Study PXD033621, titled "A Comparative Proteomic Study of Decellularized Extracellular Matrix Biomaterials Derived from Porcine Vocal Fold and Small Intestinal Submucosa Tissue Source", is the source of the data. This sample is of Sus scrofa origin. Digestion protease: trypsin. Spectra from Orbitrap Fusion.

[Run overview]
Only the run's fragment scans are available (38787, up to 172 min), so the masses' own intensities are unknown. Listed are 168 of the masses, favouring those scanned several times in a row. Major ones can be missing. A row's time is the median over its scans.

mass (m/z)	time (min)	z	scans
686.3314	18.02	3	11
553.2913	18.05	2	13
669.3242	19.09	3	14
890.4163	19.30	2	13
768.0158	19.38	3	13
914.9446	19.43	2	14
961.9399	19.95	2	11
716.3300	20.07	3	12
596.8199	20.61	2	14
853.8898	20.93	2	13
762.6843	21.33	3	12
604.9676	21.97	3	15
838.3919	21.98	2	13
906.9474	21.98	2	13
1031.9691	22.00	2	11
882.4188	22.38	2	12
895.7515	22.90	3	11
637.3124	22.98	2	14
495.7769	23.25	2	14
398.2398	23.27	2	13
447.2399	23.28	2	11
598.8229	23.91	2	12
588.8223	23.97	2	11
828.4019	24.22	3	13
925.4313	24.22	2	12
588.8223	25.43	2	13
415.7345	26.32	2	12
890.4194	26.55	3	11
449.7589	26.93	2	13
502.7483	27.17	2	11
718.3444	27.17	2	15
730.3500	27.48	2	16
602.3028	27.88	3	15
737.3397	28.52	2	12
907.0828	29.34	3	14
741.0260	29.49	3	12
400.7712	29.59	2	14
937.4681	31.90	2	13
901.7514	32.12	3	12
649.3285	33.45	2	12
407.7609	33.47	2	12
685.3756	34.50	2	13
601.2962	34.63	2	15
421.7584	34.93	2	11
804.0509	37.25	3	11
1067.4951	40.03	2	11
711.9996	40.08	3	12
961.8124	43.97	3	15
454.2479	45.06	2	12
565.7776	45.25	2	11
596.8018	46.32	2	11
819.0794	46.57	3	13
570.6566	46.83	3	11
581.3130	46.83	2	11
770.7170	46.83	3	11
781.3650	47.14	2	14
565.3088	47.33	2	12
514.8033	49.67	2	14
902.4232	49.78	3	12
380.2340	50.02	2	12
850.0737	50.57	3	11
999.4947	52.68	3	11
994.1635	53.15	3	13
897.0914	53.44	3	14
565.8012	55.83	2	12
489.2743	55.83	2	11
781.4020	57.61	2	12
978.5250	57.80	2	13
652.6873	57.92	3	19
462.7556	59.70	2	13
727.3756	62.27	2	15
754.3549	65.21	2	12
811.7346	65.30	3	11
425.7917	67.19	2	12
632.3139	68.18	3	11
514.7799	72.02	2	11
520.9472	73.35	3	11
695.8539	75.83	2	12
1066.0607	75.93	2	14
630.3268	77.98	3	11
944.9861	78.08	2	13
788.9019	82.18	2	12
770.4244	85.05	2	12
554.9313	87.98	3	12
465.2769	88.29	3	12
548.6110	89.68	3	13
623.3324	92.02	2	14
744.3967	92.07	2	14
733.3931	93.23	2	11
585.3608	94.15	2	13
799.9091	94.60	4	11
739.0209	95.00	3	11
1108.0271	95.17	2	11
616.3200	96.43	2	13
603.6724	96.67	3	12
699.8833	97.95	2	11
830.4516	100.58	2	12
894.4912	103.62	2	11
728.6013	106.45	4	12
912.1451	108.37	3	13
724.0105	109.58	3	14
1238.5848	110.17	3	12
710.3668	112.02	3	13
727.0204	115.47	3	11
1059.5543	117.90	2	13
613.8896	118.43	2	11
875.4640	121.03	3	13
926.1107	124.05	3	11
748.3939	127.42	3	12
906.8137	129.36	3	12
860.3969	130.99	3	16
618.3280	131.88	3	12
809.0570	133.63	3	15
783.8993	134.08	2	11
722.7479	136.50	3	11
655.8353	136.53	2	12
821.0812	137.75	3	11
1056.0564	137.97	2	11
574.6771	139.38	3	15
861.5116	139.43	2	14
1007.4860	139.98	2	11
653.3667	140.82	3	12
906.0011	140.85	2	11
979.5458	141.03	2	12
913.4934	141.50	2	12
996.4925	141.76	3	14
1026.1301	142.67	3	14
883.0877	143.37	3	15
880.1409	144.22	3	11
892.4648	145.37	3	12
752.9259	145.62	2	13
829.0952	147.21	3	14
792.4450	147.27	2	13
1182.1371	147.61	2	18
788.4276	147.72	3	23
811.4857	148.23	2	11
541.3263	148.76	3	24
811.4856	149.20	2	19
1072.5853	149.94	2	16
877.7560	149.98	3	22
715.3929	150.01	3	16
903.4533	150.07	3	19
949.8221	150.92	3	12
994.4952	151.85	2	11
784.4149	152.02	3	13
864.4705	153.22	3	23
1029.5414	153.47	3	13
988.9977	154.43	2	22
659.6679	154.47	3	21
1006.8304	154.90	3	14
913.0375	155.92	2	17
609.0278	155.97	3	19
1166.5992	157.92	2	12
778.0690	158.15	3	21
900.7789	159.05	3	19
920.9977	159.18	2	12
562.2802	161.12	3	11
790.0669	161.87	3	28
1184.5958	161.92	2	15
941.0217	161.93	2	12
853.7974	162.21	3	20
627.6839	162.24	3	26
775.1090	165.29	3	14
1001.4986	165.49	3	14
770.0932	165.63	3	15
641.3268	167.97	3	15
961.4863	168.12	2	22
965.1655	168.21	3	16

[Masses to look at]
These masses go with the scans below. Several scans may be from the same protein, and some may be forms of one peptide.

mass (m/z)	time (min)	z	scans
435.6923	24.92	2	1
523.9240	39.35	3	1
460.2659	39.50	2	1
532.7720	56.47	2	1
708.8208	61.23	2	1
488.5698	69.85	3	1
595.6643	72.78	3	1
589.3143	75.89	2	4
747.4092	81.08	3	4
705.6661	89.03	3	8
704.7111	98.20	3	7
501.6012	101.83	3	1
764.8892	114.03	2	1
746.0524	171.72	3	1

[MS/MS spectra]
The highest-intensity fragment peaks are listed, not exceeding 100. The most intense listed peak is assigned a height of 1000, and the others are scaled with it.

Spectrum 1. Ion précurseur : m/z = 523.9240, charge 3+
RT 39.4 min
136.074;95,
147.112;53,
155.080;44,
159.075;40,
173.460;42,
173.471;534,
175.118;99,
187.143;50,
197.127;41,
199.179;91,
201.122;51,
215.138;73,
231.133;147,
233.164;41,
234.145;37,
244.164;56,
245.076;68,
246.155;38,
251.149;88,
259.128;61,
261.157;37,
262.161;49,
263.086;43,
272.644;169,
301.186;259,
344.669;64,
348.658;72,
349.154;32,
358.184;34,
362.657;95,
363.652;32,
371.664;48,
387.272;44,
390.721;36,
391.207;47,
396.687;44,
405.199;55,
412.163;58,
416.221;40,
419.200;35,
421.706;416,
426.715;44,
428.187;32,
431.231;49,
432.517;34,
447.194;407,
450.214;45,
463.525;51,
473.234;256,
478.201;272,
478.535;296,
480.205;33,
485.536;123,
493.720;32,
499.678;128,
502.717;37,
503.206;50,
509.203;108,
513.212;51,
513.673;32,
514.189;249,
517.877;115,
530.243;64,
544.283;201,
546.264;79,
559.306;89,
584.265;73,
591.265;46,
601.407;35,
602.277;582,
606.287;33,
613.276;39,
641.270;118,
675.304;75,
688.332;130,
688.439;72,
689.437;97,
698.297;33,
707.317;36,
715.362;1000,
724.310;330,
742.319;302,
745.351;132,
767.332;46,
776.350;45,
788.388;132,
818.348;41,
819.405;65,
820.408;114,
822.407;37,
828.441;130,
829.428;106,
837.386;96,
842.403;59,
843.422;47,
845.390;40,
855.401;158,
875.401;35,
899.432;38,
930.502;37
Sequence: IHC[Carboxymethyl]TQTLLEGDGPK, probability 0.99
Fragment matches:
ion	m/z
y1	147.112
y2	244.164
y3	301.186
y5	473.234
y6	602.277
y7	715.362
y7++	358.184
y8	828.441
b2	251.149
b3	412.163
b4	513.212
b5	641.270
b6	742.319
b6++	371.664
b7	855.401
y6-H2O	584.265
b6-H2O	724.310
b6-H2O++	362.657
b7-H2O	837.386
b7-H2O++	419.200
a5	613.276

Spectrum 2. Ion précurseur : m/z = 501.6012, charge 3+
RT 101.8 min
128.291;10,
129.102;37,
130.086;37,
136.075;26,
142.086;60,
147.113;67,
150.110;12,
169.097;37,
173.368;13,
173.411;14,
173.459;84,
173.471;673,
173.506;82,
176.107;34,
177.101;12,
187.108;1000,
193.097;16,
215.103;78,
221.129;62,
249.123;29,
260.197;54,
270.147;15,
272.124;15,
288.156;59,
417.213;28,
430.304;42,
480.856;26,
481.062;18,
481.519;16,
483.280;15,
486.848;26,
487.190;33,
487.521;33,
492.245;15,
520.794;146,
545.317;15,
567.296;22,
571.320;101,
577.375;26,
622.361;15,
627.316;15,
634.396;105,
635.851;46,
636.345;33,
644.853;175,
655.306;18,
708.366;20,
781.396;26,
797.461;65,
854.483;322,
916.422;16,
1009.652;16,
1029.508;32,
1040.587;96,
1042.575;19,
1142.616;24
Sequence: DVFTK[Carboxymethyl]GYGFGLIK, probability 0.75 / something unlisted, probability 0.25
Fragment matches:
ion	m/z
y1	147.113
y2	260.197
y4	430.304
y5	577.375
y6	634.396
y7	797.461
y8	854.483
y9	1040.587
y9++	520.794
y10++	571.320
y11++	644.853
b2	215.103
y1-H2O	129.102
y1-NH3	130.086
y11-H2O++	635.851
y11-NH3++	636.345
a2	187.108
int FT-CO	221.129
int FT	249.123
int TK[Carboxymethyl]-H2O	270.147
int TK[Carboxymethyl]	288.156
int FTK[Carboxymethyl]G	492.245
Imm-Y	136.075

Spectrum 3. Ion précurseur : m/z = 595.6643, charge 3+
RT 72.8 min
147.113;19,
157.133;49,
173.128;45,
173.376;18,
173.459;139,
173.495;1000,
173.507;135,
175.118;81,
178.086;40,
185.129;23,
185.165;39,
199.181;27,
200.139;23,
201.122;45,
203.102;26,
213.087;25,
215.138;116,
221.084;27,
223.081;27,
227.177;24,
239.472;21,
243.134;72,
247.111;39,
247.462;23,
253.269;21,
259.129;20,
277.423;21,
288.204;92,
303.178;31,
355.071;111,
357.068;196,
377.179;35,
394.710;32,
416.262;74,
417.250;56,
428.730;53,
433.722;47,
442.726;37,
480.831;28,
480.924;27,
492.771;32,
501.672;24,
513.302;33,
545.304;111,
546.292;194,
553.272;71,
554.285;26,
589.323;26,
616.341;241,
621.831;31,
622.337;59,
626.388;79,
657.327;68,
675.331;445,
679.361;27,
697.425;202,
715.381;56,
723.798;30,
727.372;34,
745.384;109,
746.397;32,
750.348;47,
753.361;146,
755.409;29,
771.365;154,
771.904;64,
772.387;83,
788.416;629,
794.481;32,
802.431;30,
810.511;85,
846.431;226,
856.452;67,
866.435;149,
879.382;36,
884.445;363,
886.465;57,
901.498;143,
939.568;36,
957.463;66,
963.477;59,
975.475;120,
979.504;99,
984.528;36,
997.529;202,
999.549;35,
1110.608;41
Sequence: LKAEALAIETEAELQR, probability 0.99
Fragment matches:
ion	m/z
y1	175.118
y2	303.178
y3	416.262
y4	545.304
y5	616.341
y6	745.384
y7	846.431
y8	975.475
b5	513.302
b6	626.388
b7	697.425
b8	810.511
y6-H2O	727.372
y8-H2O	957.463
Further peaks fit a co-eluting peptide: ELERENLLLEEELR/3 at m/z 595.65, with b2 243.134, y2 288.204, y4 546.292, y5 675.331, b6 771.365, y6 788.416, b7 884.445, y7 901.498, b8 997.529

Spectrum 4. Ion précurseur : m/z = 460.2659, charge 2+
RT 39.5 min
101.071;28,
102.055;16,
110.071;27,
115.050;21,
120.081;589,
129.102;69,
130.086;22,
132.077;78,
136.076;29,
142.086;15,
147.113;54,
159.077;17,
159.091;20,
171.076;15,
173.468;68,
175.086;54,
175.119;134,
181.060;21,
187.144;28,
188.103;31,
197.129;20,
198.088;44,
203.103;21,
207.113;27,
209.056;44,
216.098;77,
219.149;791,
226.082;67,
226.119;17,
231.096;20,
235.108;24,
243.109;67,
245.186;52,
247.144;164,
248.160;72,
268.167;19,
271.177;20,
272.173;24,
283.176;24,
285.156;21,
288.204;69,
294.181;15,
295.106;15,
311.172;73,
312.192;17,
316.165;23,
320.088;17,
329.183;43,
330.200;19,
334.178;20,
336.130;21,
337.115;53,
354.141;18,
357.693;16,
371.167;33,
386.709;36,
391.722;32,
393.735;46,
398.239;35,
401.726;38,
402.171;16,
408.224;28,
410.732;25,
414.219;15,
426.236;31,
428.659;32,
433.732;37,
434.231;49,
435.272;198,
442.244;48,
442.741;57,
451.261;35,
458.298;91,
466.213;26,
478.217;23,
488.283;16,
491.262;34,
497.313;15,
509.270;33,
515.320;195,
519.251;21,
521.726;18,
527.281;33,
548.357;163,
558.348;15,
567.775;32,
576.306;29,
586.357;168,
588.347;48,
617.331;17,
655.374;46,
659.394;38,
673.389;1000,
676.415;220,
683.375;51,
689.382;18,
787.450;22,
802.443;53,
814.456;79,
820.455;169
Sequence: VFSAGPLTK, probability 0.99
Fragment matches:
ion	m/z
y1	147.113
y2	248.160
y4	458.298
y5	515.320
y6	586.357
y7	673.389
y8	820.455
y8++	410.732
b2	247.144
b3	334.178
y1-H2O	129.102
y1-NH3	130.086
y5-H2O	497.313
y7-H2O	655.374
y8-H2O	802.443
y8-H2O++	401.726
b3-H2O	316.165
a2	219.149
precursor-H2O++	451.261
int SA	159.077
int SAG-H2O	198.088
int FS-CO	207.113
int SAG	216.098
int AGP	226.119
int FS	235.108
int GPL	268.167
int PLT-H2O	294.181
int PLT	312.192
Imm-F	120.081

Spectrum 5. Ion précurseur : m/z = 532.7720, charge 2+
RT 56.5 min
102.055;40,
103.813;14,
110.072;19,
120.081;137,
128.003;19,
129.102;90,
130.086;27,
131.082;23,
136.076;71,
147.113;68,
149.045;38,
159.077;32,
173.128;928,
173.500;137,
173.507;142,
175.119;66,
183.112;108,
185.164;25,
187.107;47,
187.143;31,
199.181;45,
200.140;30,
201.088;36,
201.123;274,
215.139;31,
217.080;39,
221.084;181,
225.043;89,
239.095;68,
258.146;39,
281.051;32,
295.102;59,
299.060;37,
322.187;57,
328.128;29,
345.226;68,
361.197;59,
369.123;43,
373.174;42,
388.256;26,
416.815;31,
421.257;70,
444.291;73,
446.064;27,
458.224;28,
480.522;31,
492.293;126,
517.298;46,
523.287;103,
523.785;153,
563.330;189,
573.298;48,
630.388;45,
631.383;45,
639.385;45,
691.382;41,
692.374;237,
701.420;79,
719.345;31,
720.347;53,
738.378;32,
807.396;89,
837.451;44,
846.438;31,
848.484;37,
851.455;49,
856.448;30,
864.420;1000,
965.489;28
Sequence: SLGDEAAVFR, probability 0.99
Fragment matches:
ion	m/z
y1	175.119
y2	322.187
y3	421.257
y4	492.293
y5	563.330
y6	692.374
y7	807.396
y8	864.420
b2	201.123
b3	258.146
b4	373.174
b2-H2O	183.112
a2	173.128
int EA	201.088
Imm-E	102.055
Imm-F	120.081

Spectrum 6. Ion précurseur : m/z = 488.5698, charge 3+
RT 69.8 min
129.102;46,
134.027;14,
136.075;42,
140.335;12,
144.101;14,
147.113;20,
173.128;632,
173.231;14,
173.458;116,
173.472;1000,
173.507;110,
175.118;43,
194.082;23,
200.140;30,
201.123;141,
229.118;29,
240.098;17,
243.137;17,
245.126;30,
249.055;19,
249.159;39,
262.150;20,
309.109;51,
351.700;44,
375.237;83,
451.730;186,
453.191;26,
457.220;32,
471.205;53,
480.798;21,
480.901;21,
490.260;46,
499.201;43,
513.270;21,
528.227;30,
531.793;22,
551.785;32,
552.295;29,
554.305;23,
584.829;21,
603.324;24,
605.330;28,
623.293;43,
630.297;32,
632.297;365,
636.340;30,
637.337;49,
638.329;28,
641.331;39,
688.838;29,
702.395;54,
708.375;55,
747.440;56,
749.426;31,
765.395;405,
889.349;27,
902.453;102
Sequence: SLC[Carboxymethyl]SLHGAFDLSR, probability 0.99
Fragment matches:
ion	m/z
y1	175.118
y2	262.150
y3	375.237
y4	490.260
y5	637.337
y6	708.375
y7	765.395
y8	902.453
y8++	451.730
y10++	551.785
y11++	632.297
y12++	688.838
b2	201.123
y2-NH3	245.126
y11-H2O++	623.293
a2	173.128
int DL	229.118
int C[Carboxymethyl]S	249.055
int C[Carboxymethyl]SLH	499.201

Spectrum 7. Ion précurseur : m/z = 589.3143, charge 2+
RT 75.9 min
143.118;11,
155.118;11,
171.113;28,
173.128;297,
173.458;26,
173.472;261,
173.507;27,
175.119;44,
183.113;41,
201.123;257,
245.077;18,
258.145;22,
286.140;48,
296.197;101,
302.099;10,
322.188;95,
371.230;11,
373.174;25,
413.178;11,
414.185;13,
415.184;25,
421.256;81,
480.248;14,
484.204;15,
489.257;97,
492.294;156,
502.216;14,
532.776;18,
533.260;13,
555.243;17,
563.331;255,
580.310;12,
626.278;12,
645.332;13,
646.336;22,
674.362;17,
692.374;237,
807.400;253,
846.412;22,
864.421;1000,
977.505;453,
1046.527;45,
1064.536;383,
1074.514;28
Compared with scan 5, this peptide measures about 113.08 Da heavier. Shared peaks include scan 5's y1, y2, y3, y4, y5, y6, y7 and y8. Moved by the same mass: that scan's b3 to 371.230 (b4 here).
Sequence: ISLGDEAAVFR, probability 0.99
Fragment matches:
ion	m/z
y1	175.119
y2	322.188
y3	421.256
y4	492.294
y5	563.331
y6	692.374
y7	807.400
y8	864.421
y9	977.505
y9++	489.257
y10	1064.536
y10++	532.776
b2	201.123
b4	371.230
y6-H2O	674.362
y8-H2O	846.412
y9-H2O++	480.248
y10-H2O	1046.527
b2-H2O	183.113
b3-H2O	296.197
a2	173.128
precursor-H2O++	580.310
int LG-CO	143.118
int LG	171.113
int DE	245.077
int SLG	258.145
int LGD	286.140
int GDE	302.099
int SLGD	373.174
int LGDE	415.184

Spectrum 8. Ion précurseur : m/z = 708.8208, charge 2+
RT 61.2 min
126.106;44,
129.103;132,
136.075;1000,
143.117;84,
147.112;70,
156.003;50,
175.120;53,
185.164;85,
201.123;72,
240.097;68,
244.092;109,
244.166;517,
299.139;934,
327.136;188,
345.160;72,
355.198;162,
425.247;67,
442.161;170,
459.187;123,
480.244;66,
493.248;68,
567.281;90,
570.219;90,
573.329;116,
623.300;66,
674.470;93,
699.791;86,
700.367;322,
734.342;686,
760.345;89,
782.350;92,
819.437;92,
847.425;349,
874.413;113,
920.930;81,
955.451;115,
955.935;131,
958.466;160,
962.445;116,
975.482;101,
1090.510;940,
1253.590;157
Sequence: YYDQIC[Carboxymethyl]SIEPK, probability 0.99
Fragment matches:
ion	m/z
y1	147.112
y2	244.166
y5	573.329
y6	734.342
y7	847.425
y8	975.482
y9	1090.510
y10	1253.590
b2	327.136
b3	442.161
b4	570.219
y1-H2O	129.103
y3-H2O	355.198
y8-NH3	958.466
a2	299.139
int SI	201.123
int DQ	244.092
Imm-Y	136.075

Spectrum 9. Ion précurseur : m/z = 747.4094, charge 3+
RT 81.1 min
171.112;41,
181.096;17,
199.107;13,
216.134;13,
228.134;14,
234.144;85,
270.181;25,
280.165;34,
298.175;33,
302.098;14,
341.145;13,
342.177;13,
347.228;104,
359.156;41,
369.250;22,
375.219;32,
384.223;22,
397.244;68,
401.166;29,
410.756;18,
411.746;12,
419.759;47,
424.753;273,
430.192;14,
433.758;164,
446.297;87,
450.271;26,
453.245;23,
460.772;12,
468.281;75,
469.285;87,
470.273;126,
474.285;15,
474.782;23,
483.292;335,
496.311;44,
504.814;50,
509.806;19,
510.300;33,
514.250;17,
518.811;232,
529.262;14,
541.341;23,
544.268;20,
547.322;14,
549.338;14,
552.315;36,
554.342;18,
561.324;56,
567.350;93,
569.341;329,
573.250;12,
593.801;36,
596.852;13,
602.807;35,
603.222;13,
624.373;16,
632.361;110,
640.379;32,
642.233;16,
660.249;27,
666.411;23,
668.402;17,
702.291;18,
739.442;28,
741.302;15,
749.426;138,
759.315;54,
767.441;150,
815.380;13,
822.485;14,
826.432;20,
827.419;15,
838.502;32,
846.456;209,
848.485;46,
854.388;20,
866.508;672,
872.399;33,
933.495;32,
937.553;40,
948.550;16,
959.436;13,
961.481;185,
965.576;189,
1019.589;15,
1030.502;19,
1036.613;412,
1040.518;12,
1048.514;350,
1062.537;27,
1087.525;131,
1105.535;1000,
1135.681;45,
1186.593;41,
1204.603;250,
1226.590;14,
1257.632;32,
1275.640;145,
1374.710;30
Sequence: KQNVVPTVVAVGSDVDADVLSK, probability 0.99
Fragment matches:
ion	m/z
y2	234.144
y3	347.228
y4	446.297
y5	561.324
y6	632.361
y8	846.456
y9	961.481
y10	1048.514
y11	1105.535
y12	1204.603
y12++	602.807
y13	1275.640
y14	1374.710
b4	470.273
b5	569.341
b7	767.441
b7++	384.223
b8	866.508
b8++	433.758
b9	965.576
b9++	483.292
b10	1036.613
b10++	518.811
b11	1135.681
b12++	596.852
y2-H2O	216.134
y10-H2O	1030.502
y11-H2O	1087.525
y11-H2O++	544.268
y12-H2O	1186.593
y12-H2O++	593.801
y13-H2O	1257.632
b4-NH3	453.245
b5-NH3	552.315
b7-H2O	749.426
b7-H2O++	375.219
b8-H2O++	424.753
b9-NH3	948.550
b9-H2O++	474.285
b9-NH3++	474.782
b10-NH3	1019.589
b10-H2O++	509.806
b10-NH3++	510.300
a7	739.442
int VA	171.112
int PT-H2O	181.096
int PT	199.107
int AVG	228.134
int VVA	270.181
int VPT-H2O	280.165
int VPT	298.175
int DAD	302.098
int QNV	342.177
int VGSD	359.156
int VVAV	369.250
int VVPT	397.244
int DVDA	401.166
int PTVVA	468.281
int PTVVAV	567.350

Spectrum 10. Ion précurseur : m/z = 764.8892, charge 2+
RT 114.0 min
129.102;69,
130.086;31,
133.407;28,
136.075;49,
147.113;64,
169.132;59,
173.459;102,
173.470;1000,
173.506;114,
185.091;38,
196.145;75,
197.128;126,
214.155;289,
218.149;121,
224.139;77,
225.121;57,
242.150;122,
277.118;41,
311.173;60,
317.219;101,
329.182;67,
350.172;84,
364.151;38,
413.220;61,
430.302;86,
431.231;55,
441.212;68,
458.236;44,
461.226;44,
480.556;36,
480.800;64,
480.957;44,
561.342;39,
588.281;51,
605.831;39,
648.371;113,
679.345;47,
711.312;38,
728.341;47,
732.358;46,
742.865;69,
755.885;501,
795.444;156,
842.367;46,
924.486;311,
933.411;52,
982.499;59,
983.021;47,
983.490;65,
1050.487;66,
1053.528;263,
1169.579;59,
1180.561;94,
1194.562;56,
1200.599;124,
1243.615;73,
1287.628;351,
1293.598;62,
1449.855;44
Sequence: QLSFEEFSMLVAK, probability 0.99
Fragment matches:
ion	m/z
y1	147.113
y2	218.149
y3	317.219
y4	430.302
y5	561.342
y6	648.371
y7	795.444
y8	924.486
y9	1053.528
y10	1200.599
y11	1287.628
b2	242.150
b3	329.182
y1-H2O	129.102
y1-NH3	130.086
b2-H2O	224.139
b2-NH3	225.121
b3-H2O	311.173
b4-H2O	458.236
a2	214.155
precursor-H2O++	755.885
int FE	277.118
int SFE	364.151
int SMLV	431.231

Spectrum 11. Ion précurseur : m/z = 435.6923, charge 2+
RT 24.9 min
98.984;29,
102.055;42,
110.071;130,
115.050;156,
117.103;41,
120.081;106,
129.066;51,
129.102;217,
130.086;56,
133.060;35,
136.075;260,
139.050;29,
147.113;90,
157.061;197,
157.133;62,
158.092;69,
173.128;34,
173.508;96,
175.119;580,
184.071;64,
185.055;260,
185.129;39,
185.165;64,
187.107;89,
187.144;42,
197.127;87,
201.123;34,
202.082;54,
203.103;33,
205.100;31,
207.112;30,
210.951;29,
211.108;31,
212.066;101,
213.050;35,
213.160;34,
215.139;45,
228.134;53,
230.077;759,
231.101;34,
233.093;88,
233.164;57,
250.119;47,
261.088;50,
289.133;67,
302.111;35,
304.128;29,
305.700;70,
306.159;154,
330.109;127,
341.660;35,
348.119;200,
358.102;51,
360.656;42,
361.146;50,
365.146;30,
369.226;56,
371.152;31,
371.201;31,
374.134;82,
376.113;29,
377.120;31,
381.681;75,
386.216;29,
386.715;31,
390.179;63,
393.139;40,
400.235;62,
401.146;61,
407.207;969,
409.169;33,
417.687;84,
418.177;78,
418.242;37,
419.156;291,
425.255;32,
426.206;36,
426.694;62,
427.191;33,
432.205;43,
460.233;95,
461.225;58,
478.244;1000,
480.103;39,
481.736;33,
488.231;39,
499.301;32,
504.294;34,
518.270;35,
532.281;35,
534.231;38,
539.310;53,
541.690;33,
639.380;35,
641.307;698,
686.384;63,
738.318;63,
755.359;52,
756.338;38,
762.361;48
Sequence: N[Deamidated]NYATMR, probability 0.60 / NN[Deamidated]YATMR, probability 0.40
The doubt is over which residue is modified.
Fragment matches under the best match:
ion	m/z
y1	175.119
y2	306.159
y3	407.207
y4	478.244
y5	641.307
b2	230.077
b3	393.139
y1-NH3	158.092
y2-NH3	289.133
y3-NH3	390.179
y4-H2O	460.233
y6-NH3	738.318
b2-H2O	212.066
b2-NH3	213.050
b3-NH3	376.113
a2	202.082
a3	365.146
int TM-CO	205.100
int TM	233.093
Imm-Y	136.075

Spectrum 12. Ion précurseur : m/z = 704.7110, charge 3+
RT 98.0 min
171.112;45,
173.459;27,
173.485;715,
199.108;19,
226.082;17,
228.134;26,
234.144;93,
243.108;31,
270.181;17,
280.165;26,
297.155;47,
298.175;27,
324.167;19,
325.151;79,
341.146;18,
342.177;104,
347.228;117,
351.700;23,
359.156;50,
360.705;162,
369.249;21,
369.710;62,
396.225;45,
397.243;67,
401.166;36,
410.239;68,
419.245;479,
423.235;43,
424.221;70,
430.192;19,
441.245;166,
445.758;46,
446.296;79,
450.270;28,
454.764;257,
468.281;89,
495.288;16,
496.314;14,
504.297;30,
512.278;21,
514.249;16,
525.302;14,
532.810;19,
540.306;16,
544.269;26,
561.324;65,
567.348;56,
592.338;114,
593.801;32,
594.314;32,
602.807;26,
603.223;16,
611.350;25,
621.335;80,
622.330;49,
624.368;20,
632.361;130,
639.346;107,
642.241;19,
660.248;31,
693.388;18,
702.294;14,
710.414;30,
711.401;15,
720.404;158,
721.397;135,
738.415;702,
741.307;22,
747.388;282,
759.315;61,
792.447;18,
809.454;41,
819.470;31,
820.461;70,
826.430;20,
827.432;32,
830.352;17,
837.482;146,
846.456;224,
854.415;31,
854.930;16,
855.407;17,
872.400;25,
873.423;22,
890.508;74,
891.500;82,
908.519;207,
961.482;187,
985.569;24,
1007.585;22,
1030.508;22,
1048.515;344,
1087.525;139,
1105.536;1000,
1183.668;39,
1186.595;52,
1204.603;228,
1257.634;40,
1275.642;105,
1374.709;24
Relative to scan 9, the neutral mass is about 128.10 Da lighter. Recurring here: that scan's y8, y9, y10, y11, y12, y12++, y13 and y14. Moved by the same mass: that scan's b4 to 342.177 (b3 here), b5 to 441.245 (b4 here), b7 to 639.346 (b6 here), b8 to 738.415 (b7 here), b9 to 837.482 (b8 here).
Sequence: QNVVPTVVAVGSDVDADVLSK, probability 0.99
Fragment matches:
ion	m/z
y2	234.144
y3	347.228
y4	446.296
y5	561.324
y6	632.361
y7	747.388
y8	846.456
y9	961.482
y10	1048.515
y11	1105.536
y12	1204.603
y12++	602.807
y13	1275.642
y14	1374.709
b2	243.108
b3	342.177
b4	441.245
b6	639.346
b7	738.415
b8	837.482
b9	908.519
b10	1007.585
y10-H2O	1030.508
y11-H2O	1087.525
y11-H2O++	544.269
y12-H2O	1186.595
y12-H2O++	593.801
y13-H2O	1257.634
y17-H2O++	827.432
b2-NH3	226.082
b3-H2O	324.167
b3-NH3	325.151
b4-H2O	423.235
b4-NH3	424.221
b6-H2O	621.335
b7-H2O	720.404
b8-H2O	819.470
b8-NH3	820.461
b9-H2O	890.508
b9-NH3	891.500
a6	611.350
a7	710.414
int VA	171.112
int PT	199.108
int AVG	228.134
int VVA	270.181
int VPT-H2O	280.165
int VPT	298.175
int VGSD	359.156
int VVAV	369.249
int VVPT	397.243
int DVDA	401.166
int NVVP	410.239
int PTVVA	468.281
int PTVVAV	567.348

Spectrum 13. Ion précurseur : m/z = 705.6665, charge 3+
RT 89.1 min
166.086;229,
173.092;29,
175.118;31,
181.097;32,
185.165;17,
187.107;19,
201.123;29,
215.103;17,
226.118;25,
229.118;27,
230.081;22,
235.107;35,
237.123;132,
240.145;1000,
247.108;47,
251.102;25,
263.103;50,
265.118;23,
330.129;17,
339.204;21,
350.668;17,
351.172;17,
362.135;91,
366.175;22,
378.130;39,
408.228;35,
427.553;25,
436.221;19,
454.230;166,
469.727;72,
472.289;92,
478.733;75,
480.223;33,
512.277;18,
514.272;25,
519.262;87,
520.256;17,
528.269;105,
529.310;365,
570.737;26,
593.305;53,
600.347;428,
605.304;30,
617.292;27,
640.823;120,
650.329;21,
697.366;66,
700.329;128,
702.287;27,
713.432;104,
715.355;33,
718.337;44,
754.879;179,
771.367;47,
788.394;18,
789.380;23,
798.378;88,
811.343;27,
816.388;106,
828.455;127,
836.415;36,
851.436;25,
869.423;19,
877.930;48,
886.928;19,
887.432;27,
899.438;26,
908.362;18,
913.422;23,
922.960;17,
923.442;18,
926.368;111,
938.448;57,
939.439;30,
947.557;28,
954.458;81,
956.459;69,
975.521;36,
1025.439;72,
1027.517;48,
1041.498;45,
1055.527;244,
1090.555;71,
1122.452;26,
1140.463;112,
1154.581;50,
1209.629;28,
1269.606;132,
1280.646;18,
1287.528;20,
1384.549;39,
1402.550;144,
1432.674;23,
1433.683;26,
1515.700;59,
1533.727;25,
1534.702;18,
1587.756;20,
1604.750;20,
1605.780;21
Sequence: EHVNLGC[Carboxymethyl]DVDFDIAGPSIR, probability 0.98
Fragment matches:
ion	m/z
y1	175.118
y4	472.289
y5	529.310
y6	600.347
y7	713.432
y8	828.455
y9	975.521
y10	1090.555
b3	366.175
b4	480.223
b5	593.305
b6	650.329
b7	811.343
b8	926.368
b9	1025.439
b10	1140.463
b10++	570.737
b11	1287.528
b12	1402.550
y5-NH3	512.277
b8-H2O	908.362
b10-H2O	1122.452
b12-H2O	1384.549
int AGP	226.118
int DVD	330.129
int IAGP	339.204
int DFD	378.130

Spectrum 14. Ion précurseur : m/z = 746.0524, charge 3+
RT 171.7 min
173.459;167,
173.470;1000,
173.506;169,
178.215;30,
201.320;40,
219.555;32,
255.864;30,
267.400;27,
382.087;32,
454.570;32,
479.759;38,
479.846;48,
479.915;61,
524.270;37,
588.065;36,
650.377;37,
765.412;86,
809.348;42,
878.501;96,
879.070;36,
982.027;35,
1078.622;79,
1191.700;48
Sequence: ELEAVC[Carboxymethyl]QDVLSLLDNYLIK, probability 0.90
Fragment matches:
ion	m/z
y5	650.377
y6	765.412
y7	878.501
y9	1078.622
y10	1191.700
b5-H2O	524.270

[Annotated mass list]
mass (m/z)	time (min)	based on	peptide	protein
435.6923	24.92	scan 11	N[Deamidated]NYATMR (site uncertain)	Collagen alpha-2(VI) chain (A0A480W6C8)
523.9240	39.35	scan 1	IHC[Carboxymethyl]TQTLLEGDGPK	Cellular retinoic acid-binding protein 1 (A0A480NQ58)
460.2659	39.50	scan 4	VFSAGPLTK	Prenylcysteine oxidase 1 (A0A8D0SAL8)
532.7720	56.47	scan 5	SLGDEAAVFR	Collagen alpha-2(VI) chain (A0A480W6C8)
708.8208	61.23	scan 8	YYDQIC[Carboxymethyl]SIEPK	PDCD6IP
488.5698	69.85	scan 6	SLC[Carboxymethyl]SLHGAFDLSR	TNXB
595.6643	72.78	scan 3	LKAEALAIETEAELQR	MVP
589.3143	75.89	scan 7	ISLGDEAAVFR	Collagen alpha-2(VI) chain (A0A480W6C8)
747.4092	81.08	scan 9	KQNVVPTVVAVGSDVDADVLSK	Collagen alpha-2(VI) chain (A0A480W6C8)
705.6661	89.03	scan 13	EHVNLGC[Carboxymethyl]DVDFDIAGPSIR	VDAC1
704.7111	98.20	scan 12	QNVVPTVVAVGSDVDADVLSK	Collagen alpha-2(VI) chain (A0A480W6C8)
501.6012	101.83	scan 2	DVFTK[Carboxymethyl]GYGFGLIK (uncertain)	VDAC1, if the peptide is right
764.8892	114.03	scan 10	QLSFEEFSMLVAK	Protein S100-A9 (A0A8D1FV20)
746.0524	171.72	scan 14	ELEAVC[Carboxymethyl]QDVLSLLDNYLIK	YWHAG

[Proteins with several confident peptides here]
- Scans 5, 7, 9, 11 and 12: 5 peptides of Collagen alpha-2(VI) chain (A0A480W6C8). These scans cover residues 222-228 and 974-1006 of its 1027 residues.